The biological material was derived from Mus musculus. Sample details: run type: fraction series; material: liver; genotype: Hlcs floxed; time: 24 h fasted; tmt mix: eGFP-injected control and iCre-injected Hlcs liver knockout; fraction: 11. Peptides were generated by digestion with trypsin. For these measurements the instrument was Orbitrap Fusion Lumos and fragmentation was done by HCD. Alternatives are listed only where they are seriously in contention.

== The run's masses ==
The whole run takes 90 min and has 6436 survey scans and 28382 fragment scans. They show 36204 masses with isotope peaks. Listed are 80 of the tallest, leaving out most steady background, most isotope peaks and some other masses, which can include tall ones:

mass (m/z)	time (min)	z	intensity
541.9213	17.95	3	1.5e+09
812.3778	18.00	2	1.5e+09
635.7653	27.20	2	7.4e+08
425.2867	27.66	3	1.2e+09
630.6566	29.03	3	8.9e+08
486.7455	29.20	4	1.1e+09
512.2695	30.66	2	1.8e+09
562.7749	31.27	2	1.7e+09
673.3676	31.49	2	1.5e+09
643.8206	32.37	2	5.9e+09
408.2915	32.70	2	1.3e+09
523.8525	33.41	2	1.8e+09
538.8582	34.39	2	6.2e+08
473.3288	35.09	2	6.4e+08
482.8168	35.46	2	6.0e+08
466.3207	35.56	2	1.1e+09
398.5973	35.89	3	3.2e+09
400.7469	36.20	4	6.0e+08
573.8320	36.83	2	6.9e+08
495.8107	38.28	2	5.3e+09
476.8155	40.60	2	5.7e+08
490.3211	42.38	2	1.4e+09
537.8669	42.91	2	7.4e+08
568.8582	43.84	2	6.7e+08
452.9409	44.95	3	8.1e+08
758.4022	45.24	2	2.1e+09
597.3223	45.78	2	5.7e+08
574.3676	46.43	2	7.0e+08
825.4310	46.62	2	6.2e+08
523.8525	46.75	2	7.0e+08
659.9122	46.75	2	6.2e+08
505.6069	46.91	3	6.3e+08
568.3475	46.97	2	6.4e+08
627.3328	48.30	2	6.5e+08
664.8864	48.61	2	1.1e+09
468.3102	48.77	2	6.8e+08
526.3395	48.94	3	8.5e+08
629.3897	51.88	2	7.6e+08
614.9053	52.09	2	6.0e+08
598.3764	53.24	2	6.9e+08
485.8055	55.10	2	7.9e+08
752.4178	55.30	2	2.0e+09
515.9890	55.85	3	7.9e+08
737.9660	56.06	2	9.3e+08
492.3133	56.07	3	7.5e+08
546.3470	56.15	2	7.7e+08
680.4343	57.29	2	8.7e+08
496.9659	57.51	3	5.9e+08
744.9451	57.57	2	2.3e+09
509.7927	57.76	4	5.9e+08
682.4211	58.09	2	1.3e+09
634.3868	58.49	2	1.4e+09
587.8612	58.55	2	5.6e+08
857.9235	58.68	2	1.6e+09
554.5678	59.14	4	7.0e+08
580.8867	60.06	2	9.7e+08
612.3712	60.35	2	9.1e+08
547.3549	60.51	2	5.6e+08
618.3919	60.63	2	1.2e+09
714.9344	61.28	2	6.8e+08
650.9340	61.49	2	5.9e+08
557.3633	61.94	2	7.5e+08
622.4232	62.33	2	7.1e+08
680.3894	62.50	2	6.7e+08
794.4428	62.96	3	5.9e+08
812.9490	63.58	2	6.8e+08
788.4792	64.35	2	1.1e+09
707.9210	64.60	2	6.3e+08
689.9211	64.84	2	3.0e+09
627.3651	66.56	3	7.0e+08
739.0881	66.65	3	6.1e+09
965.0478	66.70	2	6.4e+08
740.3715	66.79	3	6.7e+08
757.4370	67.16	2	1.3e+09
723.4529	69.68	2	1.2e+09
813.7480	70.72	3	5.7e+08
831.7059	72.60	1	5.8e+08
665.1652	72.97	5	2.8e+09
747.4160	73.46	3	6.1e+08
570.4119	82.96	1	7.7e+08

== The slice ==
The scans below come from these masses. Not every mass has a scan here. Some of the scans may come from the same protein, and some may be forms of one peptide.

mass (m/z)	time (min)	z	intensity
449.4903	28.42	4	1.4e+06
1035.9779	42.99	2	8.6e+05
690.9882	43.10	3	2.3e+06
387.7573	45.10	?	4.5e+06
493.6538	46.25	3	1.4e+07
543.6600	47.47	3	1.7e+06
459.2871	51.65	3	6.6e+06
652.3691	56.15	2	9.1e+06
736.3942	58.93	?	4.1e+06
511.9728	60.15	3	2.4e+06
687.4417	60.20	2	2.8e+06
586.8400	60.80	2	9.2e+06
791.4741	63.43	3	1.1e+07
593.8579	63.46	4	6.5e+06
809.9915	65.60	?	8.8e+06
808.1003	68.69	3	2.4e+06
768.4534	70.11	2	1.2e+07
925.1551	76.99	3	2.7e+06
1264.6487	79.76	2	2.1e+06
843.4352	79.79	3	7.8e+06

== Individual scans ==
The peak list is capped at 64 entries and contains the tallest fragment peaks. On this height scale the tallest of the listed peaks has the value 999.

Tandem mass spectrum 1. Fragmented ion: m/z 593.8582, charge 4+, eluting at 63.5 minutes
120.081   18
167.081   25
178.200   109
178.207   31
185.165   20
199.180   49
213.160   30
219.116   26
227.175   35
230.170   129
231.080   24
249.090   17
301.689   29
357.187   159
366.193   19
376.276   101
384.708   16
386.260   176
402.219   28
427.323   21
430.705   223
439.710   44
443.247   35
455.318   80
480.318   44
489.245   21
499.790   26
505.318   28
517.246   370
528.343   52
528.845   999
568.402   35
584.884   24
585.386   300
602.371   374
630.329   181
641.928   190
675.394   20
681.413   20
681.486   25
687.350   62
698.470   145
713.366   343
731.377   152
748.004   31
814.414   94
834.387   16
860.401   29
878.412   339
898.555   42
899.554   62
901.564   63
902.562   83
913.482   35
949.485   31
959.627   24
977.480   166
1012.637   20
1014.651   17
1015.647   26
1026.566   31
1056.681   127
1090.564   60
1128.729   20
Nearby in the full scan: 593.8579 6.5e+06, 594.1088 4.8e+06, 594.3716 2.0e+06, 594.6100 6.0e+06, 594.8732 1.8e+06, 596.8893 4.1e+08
Suggested sequence: (tmt)-GDDITM(ox)VLILPK(tmt)PEK(tmt) - 0.99
Source protein: Antithrombin-III (Serpinc1, P32261)
Peak identities:
| m/z | ion |
|---|---|
| 528.845 | y5^2 |
| 602.371 | y3 |
| 517.246 | b3 |
| 713.366 | b5-18 |
| 878.412 | b6 |
| 585.386 | y6^2 |
| 641.928 | y7^2 |
| 630.329 | b4 |
| 977.480 | b7 |
| 731.377 | b5 |
| 698.470 | y8^2 |
| 230.170 | intact tag |
| 1056.681 | y5 |
| 376.276 | y1 |
| 814.414 | b6-64 |
| 455.318 | internal PK(tmt) |
| 1090.564 | b8 |
| 199.180 | internal LI-28 |
| 480.318 | y4^2 |
| 568.402 | internal LPK(tmt) |
| 913.482 | b7-64 |
| 227.175 | internal LI |
| 949.485 | a7 |
| 1026.566 | b8-64 |
| 748.004 | y9^2 |
| 213.160 | internal VL |
| 860.401 | b6-18 |
| 301.689 | y3^2 |
| 505.318 | y2 |
| 402.219 | b2 |
| 681.486 | internal ILPK(tmt) |
| 231.080 | internal TM(ox)-18 |
| 959.627 | y4 |
| 489.245 | a3 |
| 427.323 | internal PK(tmt)-28 |
| 185.165 | internal VL-28 |
| 681.413 | internal PK(tmt)PE |
| 249.090 | internal TM(ox) |

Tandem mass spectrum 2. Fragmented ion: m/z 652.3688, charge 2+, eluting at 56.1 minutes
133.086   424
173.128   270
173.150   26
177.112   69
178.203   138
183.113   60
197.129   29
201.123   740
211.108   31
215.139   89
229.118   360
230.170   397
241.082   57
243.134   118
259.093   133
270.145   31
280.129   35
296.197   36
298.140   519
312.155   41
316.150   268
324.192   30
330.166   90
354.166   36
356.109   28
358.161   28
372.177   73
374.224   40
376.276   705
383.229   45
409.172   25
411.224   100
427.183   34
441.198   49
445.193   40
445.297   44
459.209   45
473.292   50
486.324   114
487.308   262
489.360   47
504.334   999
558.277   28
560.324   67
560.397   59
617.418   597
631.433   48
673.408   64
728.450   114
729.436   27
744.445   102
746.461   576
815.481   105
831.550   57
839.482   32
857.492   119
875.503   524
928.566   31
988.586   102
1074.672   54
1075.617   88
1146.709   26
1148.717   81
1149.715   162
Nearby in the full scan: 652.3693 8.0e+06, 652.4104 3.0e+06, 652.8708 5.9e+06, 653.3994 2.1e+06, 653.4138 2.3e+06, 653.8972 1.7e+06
Suggested sequence: ELSVEEQIK(tmt) - 0.99
Source protein: LIM domain and actin-binding protein 1 (Lima1, Q9ERG0)
Peak identities:
| m/z | ion |
|---|---|
| 376.276 | y1 |
| 617.418 | y3 |
| 746.461 | y4 |
| 875.503 | y5 |
| 298.140 | internal SVE-18 |
| 230.170 | intact tag |
| 316.150 | internal SVE |
| 857.492 | y5-18 |
| 243.134 | b2 |
| 728.450 | y4-18 |
| 411.224 | b4-18 |
| 330.166 | b3 |
| 215.139 | a2 |
| 489.360 | y2 |
| 312.155 | b3-18 |
| 445.193 | internal SVEE |
| 558.277 | b5 |
| 358.161 | internal VEE |
| 729.436 | y4-17 |

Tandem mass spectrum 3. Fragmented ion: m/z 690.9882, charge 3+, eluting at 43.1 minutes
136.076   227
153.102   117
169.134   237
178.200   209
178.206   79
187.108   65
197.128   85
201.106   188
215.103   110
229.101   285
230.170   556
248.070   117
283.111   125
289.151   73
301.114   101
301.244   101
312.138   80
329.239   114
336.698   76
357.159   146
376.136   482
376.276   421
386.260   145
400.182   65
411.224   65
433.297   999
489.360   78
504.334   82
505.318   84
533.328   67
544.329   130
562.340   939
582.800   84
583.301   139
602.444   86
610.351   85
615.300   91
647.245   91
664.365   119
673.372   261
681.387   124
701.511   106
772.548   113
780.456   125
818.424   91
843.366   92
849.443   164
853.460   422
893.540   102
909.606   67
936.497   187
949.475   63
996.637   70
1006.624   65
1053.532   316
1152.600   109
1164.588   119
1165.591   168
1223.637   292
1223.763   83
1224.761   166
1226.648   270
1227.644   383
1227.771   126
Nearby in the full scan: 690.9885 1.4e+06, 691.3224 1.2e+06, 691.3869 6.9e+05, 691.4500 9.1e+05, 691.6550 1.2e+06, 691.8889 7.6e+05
Suggested sequence: VDGQSC(cam)PVPM(ox)MYQEGK(tmt) - 0.50; or VDGQSC(cam)PVPMM(ox)YQEGK(tmt) - 0.50
These differ only in where the modification sits.
Source protein: Antithrombin-III (Serpinc1, P32261)
Peak identities (first sequence):
| m/z | ion |
|---|---|
| 433.297 | y2 |
| 562.340 | y3 |
| 230.170 | intact tag |
| 376.136 | internal PM(ox)M |
| 853.460 | y5 |
| 376.276 | y1 |
| 673.372 | y4-17 |
| 136.076 | imm Y |
| 1165.591 | y8-64 isotope |
| 357.159 | internal C(cam)PV |
| 544.329 | y3-18 |
| 1164.588 | y8-64 |
| 215.103 | b2 |
| 301.114 | internal DGQ |
| 843.366 | b8 |
| 647.245 | b6 |
| 336.698 | y4-18^2 |
| 400.182 | b4 |
| 187.108 | a2 |

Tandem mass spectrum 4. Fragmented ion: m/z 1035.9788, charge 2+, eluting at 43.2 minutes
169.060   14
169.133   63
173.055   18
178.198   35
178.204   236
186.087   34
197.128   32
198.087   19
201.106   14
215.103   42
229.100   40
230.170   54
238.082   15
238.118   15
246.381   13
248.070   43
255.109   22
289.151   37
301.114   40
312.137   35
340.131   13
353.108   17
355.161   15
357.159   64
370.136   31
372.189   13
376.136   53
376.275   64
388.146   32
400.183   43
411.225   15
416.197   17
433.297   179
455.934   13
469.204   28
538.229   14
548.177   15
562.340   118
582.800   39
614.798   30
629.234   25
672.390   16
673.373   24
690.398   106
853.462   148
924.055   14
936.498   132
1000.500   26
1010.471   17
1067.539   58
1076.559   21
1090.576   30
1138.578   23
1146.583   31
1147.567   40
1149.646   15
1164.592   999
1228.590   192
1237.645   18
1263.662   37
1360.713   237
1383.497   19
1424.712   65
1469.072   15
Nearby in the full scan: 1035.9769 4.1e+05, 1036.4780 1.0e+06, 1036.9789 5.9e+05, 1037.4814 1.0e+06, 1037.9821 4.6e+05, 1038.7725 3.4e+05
Suggested sequence: VDGQSC(cam)PVPMM(ox)YQEGK(tmt) - 0.85; or VDGQSC(cam)PVPM(ox)MYQEGK(tmt) - 0.15
These differ only in where the modification sits.
Source protein: Antithrombin-III (Serpinc1, P32261)
Peak identities (first sequence):
| m/z | ion |
|---|---|
| 1164.592 | y8-64 |
| 1360.713 | y10-64 |
| 1228.590 | y8 |
| 433.297 | y2 |
| 853.462 | y5 |
| 936.498 | y6-64 |
| 562.340 | y3 |
| 690.398 | y4 |
| 1424.712 | y10 |
| 357.159 | internal C(cam)PV |
| 376.275 | y1 |
| 1067.539 | y7-64 |
| 230.170 | intact tag |
| 376.136 | internal PMM(ox) |
| 400.183 | b4 |
| 215.103 | b2 |
| 301.114 | internal DGQ |
| 582.800 | y8-64^2 |
| 1263.662 | y9-64 |
| 388.146 | internal DGQS |
| 614.798 | y8^2 |
| 469.204 | b5-18 |
| 1000.500 | y6 |
| 629.234 | b6-18 |
| 673.373 | y4-17 |
| 672.390 | y4-18 |
| 372.189 | a4 |

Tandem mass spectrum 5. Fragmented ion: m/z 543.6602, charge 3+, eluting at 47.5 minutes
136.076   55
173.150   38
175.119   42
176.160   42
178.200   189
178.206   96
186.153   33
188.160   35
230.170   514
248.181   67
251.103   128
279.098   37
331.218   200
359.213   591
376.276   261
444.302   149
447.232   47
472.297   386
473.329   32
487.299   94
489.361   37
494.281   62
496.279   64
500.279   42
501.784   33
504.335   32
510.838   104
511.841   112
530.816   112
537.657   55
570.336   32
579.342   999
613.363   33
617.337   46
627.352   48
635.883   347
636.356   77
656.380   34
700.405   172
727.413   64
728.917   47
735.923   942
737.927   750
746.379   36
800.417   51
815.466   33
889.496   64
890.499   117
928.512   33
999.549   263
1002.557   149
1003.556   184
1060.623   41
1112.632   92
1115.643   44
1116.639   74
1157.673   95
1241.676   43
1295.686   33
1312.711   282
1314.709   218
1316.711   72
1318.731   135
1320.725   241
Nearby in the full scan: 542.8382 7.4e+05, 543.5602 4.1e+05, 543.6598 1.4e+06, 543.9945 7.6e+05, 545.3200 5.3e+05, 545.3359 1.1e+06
Suggested sequence: (tmt)-EINM(ox)YK(tmt)K(tmt) - 0.45; or (tmt)-ELK(tmt)NFM(diox)K(tmt) - 0.15
Another sequence also explains some of the peaks.
Peak identities (first sequence):
| m/z | ion |
|---|---|
| 579.342 | y5^2 |
| 359.213 | b1 |
| 230.170 | intact tag |
| 472.297 | b2 |
| 635.883 | y6^2 |
| 376.276 | y1 |
| 331.218 | a1 |
| 444.302 | a2 |
| 1157.673 | y5 |
| 136.076 | imm Y |
| 537.657 | precursor-18^3 |
| 627.352 | b6^2 |

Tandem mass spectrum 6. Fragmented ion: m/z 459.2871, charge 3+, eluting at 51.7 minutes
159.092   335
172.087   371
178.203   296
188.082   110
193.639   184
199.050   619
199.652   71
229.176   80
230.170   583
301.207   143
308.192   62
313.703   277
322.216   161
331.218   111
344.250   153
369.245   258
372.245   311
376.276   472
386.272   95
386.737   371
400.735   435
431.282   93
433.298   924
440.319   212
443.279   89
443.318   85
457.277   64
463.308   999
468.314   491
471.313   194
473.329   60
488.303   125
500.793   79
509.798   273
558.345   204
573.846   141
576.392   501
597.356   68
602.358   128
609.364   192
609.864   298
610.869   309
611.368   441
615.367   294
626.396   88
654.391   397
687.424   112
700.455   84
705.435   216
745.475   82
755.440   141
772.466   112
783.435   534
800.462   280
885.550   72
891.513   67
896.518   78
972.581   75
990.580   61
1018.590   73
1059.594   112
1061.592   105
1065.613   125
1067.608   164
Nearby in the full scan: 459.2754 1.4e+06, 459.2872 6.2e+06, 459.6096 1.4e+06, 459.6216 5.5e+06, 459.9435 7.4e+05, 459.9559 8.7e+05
Suggested sequence: (tmt)-RVWELSK(tmt) - 0.99
Source protein: Antithrombin-III (Serpinc1, P32261)
Peak identities:
| m/z | ion |
|---|---|
| 463.308 | y2 |
| 230.170 | intact tag |
| 783.435 | b4-17 |
| 576.392 | y3 |
| 468.314 | b2-17 |
| 376.276 | y1 |
| 400.735 | b4^2 |
| 654.391 | b3-17 |
| 159.092 | imm W |
| 800.462 | b4 |
| 705.435 | y4 |
| 193.639 | b1^2 |
| 772.466 | a4 |
| 687.424 | y4-18 |
| 386.272 | b1 |
| 500.793 | b6^2 |
| 896.518 | b5-17 |
| 972.581 | y6-18 |
| 891.513 | y5 |
| 457.277 | b5^2 |
| 990.580 | y6 |

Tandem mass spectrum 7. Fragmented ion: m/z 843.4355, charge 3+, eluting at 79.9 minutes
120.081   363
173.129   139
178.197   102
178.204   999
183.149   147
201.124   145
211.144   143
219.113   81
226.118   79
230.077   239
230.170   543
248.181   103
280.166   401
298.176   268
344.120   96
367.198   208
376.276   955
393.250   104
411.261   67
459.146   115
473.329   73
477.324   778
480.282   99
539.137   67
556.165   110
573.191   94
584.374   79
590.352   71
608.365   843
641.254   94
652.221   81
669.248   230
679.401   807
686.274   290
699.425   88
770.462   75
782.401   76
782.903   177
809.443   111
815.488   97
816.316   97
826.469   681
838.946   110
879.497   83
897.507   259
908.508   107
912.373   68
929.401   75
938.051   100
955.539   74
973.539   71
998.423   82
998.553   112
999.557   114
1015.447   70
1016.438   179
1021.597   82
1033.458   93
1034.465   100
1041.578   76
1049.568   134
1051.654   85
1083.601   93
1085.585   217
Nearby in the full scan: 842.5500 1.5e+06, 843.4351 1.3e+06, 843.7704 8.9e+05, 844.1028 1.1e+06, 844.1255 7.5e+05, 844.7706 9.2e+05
Suggested sequence: NDNDNIFLSPLSISTAFAMTK(tmt) - 0.99
Source protein: Antithrombin-III (Serpinc1, P32261)
Peak identities:
| m/z | ion |
|---|---|
| 376.276 | y1 |
| 608.365 | y3 |
| 679.401 | y4 |
| 477.324 | y2 |
| 826.469 | y5 |
| 230.170 | intact tag |
| 280.166 | internal LSP-18 |
| 120.081 | imm F |
| 686.274 | b6 |
| 298.176 | internal LSP |
| 897.507 | y6 |
| 230.077 | b2 |
| 669.248 | b6-17 |
| 1085.585 | y8 |
| 1016.438 | b9-17 |
| 183.149 | internal PL-28 |
| 201.124 | internal LS |
| 211.144 | internal PL |
| 173.129 | internal LS-28 |
| 459.146 | b4 |
| 999.557 | y7 isotope |
| 998.553 | y7 |
| 809.443 | y5-17 |
| 556.165 | b5-17 |
| 1034.465 | b9 isotope |
| 816.316 | b7-17 |
| 344.120 | b3 |
| 573.191 | b5 |
| 1033.458 | b9 |
| 879.497 | y6-18 |
| 219.113 | internal AF |
| 929.401 | b8-17 |
| 590.352 | y3-18 |
| 1015.447 | b9-18 |
| 411.261 | internal LSPL |

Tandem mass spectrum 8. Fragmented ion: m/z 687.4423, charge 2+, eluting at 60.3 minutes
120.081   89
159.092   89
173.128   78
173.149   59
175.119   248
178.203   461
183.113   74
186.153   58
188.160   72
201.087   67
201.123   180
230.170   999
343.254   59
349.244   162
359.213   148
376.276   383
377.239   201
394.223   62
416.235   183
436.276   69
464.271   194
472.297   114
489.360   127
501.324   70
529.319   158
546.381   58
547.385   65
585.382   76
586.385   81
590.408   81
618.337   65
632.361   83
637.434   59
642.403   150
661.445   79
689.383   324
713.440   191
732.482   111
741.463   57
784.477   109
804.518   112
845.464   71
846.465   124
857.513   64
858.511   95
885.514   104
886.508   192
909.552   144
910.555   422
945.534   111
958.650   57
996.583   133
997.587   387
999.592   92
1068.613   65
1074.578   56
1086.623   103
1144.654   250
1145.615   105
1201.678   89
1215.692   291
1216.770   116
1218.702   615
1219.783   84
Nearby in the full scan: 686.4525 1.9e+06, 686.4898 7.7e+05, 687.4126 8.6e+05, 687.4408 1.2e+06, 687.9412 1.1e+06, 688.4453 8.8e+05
Suggested sequence: (tmt)-GELLAATLK(tmt) - 0.99
Source protein: KICSTOR complex protein kaptin (Kptn, Q8VCX6)
Peak identities:
| m/z | ion |
|---|---|
| 230.170 | intact tag |
| 376.276 | y1 |
| 713.440 | b5 |
| 416.235 | b2 |
| 529.319 | b3 |
| 642.403 | b4 |
| 489.360 | y2 |
| 732.482 | y5 |
| 784.477 | b6 |
| 590.408 | y3 |
| 661.445 | y4 |
| 501.324 | a3 |
| 958.650 | y7 |

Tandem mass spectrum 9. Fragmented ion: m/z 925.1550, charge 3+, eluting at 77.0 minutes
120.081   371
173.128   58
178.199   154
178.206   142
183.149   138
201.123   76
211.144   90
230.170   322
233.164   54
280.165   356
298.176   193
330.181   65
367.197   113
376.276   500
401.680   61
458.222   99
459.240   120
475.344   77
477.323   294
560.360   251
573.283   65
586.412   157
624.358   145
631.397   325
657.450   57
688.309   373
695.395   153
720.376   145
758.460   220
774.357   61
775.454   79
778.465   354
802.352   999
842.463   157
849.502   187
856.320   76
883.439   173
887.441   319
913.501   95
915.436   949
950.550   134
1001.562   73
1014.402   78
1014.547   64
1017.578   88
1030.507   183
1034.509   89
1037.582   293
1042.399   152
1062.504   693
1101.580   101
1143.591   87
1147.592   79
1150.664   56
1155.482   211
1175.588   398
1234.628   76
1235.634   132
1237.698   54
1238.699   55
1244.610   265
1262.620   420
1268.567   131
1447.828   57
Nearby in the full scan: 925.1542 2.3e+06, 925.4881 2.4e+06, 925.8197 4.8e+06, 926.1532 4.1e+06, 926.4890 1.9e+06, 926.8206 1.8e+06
Suggested sequence: (tmt)-NDNDNIFLSPLSISTAFAM(ox)TK(tmt) - 0.99
Source protein: Antithrombin-III (Serpinc1, P32261)
Peak identities:
| m/z | ion |
|---|---|
| 802.352 | b5 |
| 915.436 | b6 |
| 1062.504 | b7 |
| 376.276 | y1 |
| 1262.620 | b9 |
| 1175.588 | b8 |
| 688.309 | b4 |
| 120.081 | imm F |
| 280.165 | internal LSP-18 |
| 778.465 | y5-64 |
| 631.397 | y4-64 |
| 230.170 | intact tag |
| 887.441 | a6 |
| 477.323 | y2 |
| 1037.582 | y8-64 |
| 1244.610 | b9-18 |
| 560.360 | y3-64 |
| 298.176 | internal LSP |
| 849.502 | y6-64 |
| 842.463 | y5 |
| 695.395 | y4 |
| 624.358 | y3 |
| 183.149 | internal PL-28 |
| 950.550 | y7-64 |
| 459.240 | b2 |
| 1101.580 | y8 |
| 913.501 | y6 |
| 211.144 | internal PL |
| 1034.509 | a7 |
| 1147.592 | a8 |
| 201.123 | internal LS |
| 1234.628 | a9 |
| 573.283 | b3 |
| 1014.547 | y7 |
| 774.357 | a5 |
| 173.128 | internal LS-28 |
| 1447.828 | y12-64 |
| 1150.664 | y9-64 |
| 1238.699 | y10-64 isotope |
| 1237.698 | y10-64 |

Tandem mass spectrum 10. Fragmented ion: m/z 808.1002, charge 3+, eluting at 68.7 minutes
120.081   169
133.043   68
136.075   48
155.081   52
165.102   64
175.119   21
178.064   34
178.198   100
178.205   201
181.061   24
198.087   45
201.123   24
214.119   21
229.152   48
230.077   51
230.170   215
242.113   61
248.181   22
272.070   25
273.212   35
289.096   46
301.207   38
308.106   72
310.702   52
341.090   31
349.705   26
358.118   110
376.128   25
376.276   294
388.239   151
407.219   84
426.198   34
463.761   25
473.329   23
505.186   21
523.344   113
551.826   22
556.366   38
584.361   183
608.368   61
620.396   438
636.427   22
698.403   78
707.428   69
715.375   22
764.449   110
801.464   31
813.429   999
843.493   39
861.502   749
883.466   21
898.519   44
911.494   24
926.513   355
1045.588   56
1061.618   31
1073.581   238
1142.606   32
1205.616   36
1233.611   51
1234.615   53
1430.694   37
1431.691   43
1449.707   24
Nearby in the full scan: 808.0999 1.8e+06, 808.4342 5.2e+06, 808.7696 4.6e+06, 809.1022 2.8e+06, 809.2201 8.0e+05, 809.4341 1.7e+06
Suggested sequence: (tmt)-ASPVNDIFC(cam)QSLPGSPFK(tmt) - 0.99
Source protein: Endoplasmic reticulum lectin 1 (Erlec1, Q8VEH8)
Peak identities:
| m/z | ion |
|---|---|
| 813.429 | b6 |
| 861.502 | y6 |
| 620.396 | y3 |
| 926.513 | b7 |
| 376.276 | y1 |
| 1073.581 | b8 |
| 230.170 | intact tag |
| 584.361 | b4 |
| 120.081 | imm F |
| 388.239 | b2 |
| 523.344 | y2 |
| 764.449 | y5 |
| 358.118 | internal C(cam)QS-18 |
| 698.403 | b5 |
| 308.106 | internal FC(cam) |
| 707.428 | y4 |
| 133.043 | imm C(cam) |
| 242.113 | internal PGS |
| 1045.588 | a8 |
| 1234.615 | b9 isotope |
| 155.081 | internal PG |
| 310.702 | y3^2 |
| 1233.611 | b9 |
| 230.077 | internal ND |
| 289.096 | internal C(cam)Q |
| 898.519 | a7 |
| 1431.691 | b11-18 isotope |
| 843.493 | y6-18 |
| 556.366 | a4 |
| 301.207 | b1 |
| 1430.694 | b11-18 |
| 1205.616 | a9 |
| 273.212 | a1 |
| 426.198 | internal PVND |
| 1061.618 | y8 |
| 376.128 | internal C(cam)QS |
| 201.123 | internal SL |
| 214.119 | internal VN |

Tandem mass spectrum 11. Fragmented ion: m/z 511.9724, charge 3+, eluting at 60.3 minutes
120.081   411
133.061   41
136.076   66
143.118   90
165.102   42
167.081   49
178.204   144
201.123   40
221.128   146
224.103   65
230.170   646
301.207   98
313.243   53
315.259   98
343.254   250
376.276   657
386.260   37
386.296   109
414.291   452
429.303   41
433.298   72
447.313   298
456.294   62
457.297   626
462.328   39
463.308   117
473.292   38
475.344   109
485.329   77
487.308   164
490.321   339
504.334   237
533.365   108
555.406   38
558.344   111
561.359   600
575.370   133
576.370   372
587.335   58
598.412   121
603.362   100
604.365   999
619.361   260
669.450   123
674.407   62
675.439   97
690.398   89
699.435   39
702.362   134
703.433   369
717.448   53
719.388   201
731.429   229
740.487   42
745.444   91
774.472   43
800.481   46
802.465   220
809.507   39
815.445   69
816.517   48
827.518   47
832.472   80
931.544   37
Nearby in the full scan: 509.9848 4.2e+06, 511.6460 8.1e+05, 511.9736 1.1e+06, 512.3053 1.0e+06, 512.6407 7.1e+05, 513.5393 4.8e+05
Suggested sequence: (tmt)-VGVLAASMEAK(tmt) - 0.90
Source protein: LIM domain and actin-binding protein 1 (Lima1, Q9ERG0)
Peak identities:
| m/z | ion |
|---|---|
| 376.276 | y1 |
| 230.170 | intact tag |
| 447.313 | y2 |
| 669.450 | b5 |
| 598.412 | b4 |
| 558.344 | y3-18 |
| 485.329 | b3 |
| 827.518 | b7 |
| 740.487 | b6 |
| 429.303 | y2-18 |
| 809.507 | b7-18 |
| 386.260 | b2 |

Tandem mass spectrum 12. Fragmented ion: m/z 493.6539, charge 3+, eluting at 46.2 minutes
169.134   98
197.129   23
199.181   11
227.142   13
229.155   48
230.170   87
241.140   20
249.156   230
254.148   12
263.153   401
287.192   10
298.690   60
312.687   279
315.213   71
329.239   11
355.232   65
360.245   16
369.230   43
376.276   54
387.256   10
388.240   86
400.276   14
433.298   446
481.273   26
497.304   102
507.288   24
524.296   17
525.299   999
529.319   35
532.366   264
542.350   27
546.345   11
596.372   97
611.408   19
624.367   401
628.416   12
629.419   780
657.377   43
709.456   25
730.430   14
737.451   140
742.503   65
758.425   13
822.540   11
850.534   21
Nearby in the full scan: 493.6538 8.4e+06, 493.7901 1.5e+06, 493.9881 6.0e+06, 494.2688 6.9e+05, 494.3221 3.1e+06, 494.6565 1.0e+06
Suggested sequence: (tmt)-GTHVIIPVGK(tmt) - 0.99
Source protein: Protein-glutamine gamma-glutamyltransferase K (Tgm1, Q9JLF6)
Peak identities:
| m/z | ion |
|---|---|
| 525.299 | b3 |
| 629.419 | y4 |
| 433.298 | y2 |
| 624.367 | b4 |
| 263.153 | b3^2 |
| 312.687 | b4^2 |
| 532.366 | y3 |
| 737.451 | b5 |
| 497.304 | a3 |
| 169.134 | internal PV-28 |
| 596.372 | a4 |
| 230.170 | intact tag |
| 388.240 | b2 |
| 315.213 | y4^2 |
| 742.503 | y5 |
| 376.276 | y1 |
| 369.230 | b5^2 |
| 709.456 | a5 |
| 507.288 | b3-18 |
| 197.129 | internal PV |
| 850.534 | b6 |
| 611.408 | y4-18 |
| 360.245 | a2 |
| 254.148 | b3-18^2 |
| 822.540 | a6 |
| 287.192 | b1 |

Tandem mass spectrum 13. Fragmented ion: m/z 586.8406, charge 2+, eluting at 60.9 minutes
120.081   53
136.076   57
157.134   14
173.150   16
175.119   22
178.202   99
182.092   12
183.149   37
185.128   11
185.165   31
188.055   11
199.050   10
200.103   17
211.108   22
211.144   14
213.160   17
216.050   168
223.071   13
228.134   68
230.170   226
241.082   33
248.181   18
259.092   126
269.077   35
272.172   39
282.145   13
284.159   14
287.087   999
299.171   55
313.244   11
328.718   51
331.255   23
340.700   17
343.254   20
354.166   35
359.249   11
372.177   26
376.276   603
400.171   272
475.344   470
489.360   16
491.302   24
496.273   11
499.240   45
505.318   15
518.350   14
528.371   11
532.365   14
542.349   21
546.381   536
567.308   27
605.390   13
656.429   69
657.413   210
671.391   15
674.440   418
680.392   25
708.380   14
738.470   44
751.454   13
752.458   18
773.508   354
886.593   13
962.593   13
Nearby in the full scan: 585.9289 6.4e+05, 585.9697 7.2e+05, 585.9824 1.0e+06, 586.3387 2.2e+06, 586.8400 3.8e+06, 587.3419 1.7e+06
Suggested sequence: not identified

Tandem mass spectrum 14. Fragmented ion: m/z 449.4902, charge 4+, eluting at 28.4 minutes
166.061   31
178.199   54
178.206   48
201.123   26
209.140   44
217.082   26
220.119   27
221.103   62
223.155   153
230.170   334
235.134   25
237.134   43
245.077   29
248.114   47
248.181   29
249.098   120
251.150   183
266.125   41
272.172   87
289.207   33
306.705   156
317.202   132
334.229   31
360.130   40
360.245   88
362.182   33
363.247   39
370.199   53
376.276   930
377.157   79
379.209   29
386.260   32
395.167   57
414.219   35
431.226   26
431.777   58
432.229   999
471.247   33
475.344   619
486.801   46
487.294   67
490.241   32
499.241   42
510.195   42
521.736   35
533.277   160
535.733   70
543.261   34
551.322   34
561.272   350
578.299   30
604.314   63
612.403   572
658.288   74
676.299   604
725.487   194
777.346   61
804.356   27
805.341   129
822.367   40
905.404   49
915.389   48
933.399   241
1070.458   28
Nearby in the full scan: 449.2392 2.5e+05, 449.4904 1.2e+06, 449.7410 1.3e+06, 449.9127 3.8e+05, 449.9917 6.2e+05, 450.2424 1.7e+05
Suggested sequence: (tmt)-SDEDEQHLHVK(tmt) - 0.99
Source protein: Mannan-binding lectin serine protease 1 (Masp1, P98064)
Peak identities:
| m/z | ion |
|---|---|
| 432.229 | b2 |
| 376.276 | y1 |
| 475.344 | y2 |
| 676.299 | b4 |
| 612.403 | y3 |
| 561.272 | b3 |
| 230.170 | intact tag |
| 933.399 | b6 |
| 725.487 | y4 |
| 251.150 | internal HL |
| 533.277 | a3 |
| 306.705 | y3^2 |
| 223.155 | internal HL-28 |
| 317.202 | b1 |
| 805.341 | b5 |
| 377.157 | internal EQH-18 |
| 658.288 | b4-18 |
| 535.733 | b7^2 |
| 487.294 | y6-17^2 |
| 777.346 | a5 |
| 431.777 | y5^2 |
| 395.167 | internal EQH |
| 905.404 | a6 |
| 915.389 | b6-18 |
| 209.140 | internal HV-28 |
| 237.134 | internal HV |
| 510.195 | internal DEQH |
| 266.125 | internal QH |
| 363.247 | y4^2 |
| 414.219 | b2-18 |
| 551.322 | y7-18^2 |
| 543.261 | b3-18 |
| 289.207 | a1 |
| 245.077 | internal DE |
| 379.209 | internal QHL |
| 1070.458 | b7 |
| 217.082 | internal DE-28 |

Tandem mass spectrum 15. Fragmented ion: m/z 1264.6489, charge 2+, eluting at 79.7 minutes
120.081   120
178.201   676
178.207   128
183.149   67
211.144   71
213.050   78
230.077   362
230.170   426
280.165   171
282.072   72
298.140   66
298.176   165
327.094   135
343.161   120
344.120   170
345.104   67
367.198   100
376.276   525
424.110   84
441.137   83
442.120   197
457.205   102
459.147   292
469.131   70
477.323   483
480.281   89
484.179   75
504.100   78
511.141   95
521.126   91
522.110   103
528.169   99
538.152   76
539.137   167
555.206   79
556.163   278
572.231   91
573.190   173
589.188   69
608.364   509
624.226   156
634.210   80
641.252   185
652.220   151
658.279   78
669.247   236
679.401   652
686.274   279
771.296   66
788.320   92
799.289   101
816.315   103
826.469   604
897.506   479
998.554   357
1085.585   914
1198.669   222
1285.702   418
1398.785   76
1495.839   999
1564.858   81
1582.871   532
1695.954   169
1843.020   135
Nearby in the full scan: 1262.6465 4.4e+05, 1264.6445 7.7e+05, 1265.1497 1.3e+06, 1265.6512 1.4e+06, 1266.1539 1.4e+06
Same neutral mass as scan 7, in a different charge state and at about the same time. Recurring here: that scan's y1, y2, y3, y4, y5, y6, y7 and y8.
Suggested sequence: NDNDNIFLSPLSISTAFAMTK(tmt) - 0.99
Source protein: Antithrombin-III (Serpinc1, P32261)
Peak identities:
| m/z | ion |
|---|---|
| 1495.839 | y12 |
| 1085.585 | y8 |
| 679.401 | y4 |
| 826.469 | y5 |
| 1582.871 | y13 |
| 376.276 | y1 |
| 608.364 | y3 |
| 477.323 | y2 |
| 897.506 | y6 |
| 230.170 | intact tag |
| 1285.702 | y10 |
| 230.077 | b2 |
| 998.554 | y7 |
| 459.147 | b4 |
| 686.274 | b6 |
| 556.163 | b5-17 |
| 669.247 | b6-17 |
| 1198.669 | y9 |
| 442.120 | b4-17 |
| 573.190 | b5 |
| 280.165 | internal LSP-18 |
| 344.120 | b3 |
| 1695.954 | y14 |
| 298.176 | internal LSP |
| 327.094 | b3-17 |
| 1843.020 | y15 |
| 120.081 | imm F |
| 343.161 | internal DNI |
| 816.315 | b7-17 |
| 457.205 | internal NDNI |
| 441.137 | b4-18 |
| 1564.858 | y13-18 |
| 213.050 | b2-17 |
| 658.279 | a6 |
| 1398.785 | y11 |
| 211.144 | internal PL |
| 183.149 | internal PL-28 |
| 345.104 | internal DND |

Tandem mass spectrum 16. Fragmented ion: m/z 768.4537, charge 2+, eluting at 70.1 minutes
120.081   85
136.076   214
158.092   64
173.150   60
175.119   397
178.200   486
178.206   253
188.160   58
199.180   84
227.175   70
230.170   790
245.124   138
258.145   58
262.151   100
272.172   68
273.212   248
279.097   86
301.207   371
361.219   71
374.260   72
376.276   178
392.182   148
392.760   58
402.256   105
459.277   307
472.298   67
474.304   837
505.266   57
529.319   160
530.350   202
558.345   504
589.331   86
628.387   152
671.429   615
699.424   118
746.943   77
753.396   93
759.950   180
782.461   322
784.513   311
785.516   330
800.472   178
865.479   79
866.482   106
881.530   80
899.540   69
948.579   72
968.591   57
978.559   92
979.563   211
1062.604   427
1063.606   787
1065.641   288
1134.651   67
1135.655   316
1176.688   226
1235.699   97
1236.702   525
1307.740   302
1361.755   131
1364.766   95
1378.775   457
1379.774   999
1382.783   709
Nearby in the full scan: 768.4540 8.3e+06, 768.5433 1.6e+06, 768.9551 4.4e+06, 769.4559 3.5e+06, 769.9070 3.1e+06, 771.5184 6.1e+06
Suggested sequence: (tmt)-ATGVLLYDLVSR - 0.99
Source protein: Glutamine--tRNA ligase (Qars1, Q8BML9)
Peak identities:
| m/z | ion |
|---|---|
| 474.304 | y4 |
| 230.170 | intact tag |
| 671.429 | b5 |
| 558.345 | b4 |
| 1062.604 | b8 |
| 175.119 | y1 |
| 301.207 | b1 |
| 784.513 | b6 |
| 459.277 | b3 |
| 273.212 | a1 |
| 136.076 | imm Y |
| 530.350 | a4 |
| 392.182 | internal LYD |
| 245.124 | y2-17 |
| 402.256 | b2 |
| 262.151 | y2 |
| 1235.699 | y11 |
| 978.559 | y8 |
| 589.331 | y5 |
| 865.479 | y7 |
| 374.260 | a2 |
| 361.219 | y3 |
| 1134.651 | y10 |
| 158.092 | y1-17 |
| 258.145 | internal TGV |
| 505.266 | internal LLYD |

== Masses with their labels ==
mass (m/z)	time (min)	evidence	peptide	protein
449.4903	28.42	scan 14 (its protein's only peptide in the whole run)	(tmt)-SDEDEQHLHVK(tmt)	Masp1 (rests on one peptide)
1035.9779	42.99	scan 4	VDGQSC(cam)PVPMM(ox)YQEGK(tmt) (site uncertain)	Serpinc1
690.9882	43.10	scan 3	VDGQSC(cam)PVPM(ox)MYQEGK(tmt) (site uncertain)	Serpinc1
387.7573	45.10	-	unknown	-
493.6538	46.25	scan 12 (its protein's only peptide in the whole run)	(tmt)-GTHVIIPVGK(tmt)	Tgm1 (rests on one peptide)
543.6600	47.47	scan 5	(tmt)-EINM(ox)YK(tmt)K(tmt) (only a guess)	-
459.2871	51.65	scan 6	(tmt)-RVWELSK(tmt)	Serpinc1
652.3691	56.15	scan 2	ELSVEEQIK(tmt)	Lima1
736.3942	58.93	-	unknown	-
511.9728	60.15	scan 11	(tmt)-VGVLAASMEAK(tmt)	Lima1
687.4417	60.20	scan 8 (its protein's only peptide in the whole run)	(tmt)-GELLAATLK(tmt)	Kptn (rests on one peptide)
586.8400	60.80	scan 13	unknown	-
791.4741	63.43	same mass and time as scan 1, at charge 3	(tmt)-GDDITM(ox)VLILPK(tmt)PEK(tmt)	Serpinc1
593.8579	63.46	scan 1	(tmt)-GDDITM(ox)VLILPK(tmt)PEK(tmt)	Serpinc1
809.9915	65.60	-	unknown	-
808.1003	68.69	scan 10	(tmt)-ASPVNDIFC(cam)QSLPGSPFK(tmt)	Erlec1
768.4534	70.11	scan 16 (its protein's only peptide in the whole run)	(tmt)-ATGVLLYDLVSR	Qars1 (rests on one peptide)
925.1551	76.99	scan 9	(tmt)-NDNDNIFLSPLSISTAFAM(ox)TK(tmt)	Serpinc1
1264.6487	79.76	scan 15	NDNDNIFLSPLSISTAFAMTK(tmt)	Serpinc1
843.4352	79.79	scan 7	NDNDNIFLSPLSISTAFAMTK(tmt)	Serpinc1

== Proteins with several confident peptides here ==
- Scans 1, 3, 4, 6, 7, 9 and 15: 4 peptides of Antithrombin-III (Serpinc1, P32261). These scans cover residues 80-86, 104-124, 275-290 and 309-323 of its 465 residues.
- Scans 2 and 11: 2 peptides of LIM domain and actin-binding protein 1 (Lima1, Q9ERG0). These scans cover residues 499-509 and 733-741 of its 753 residues.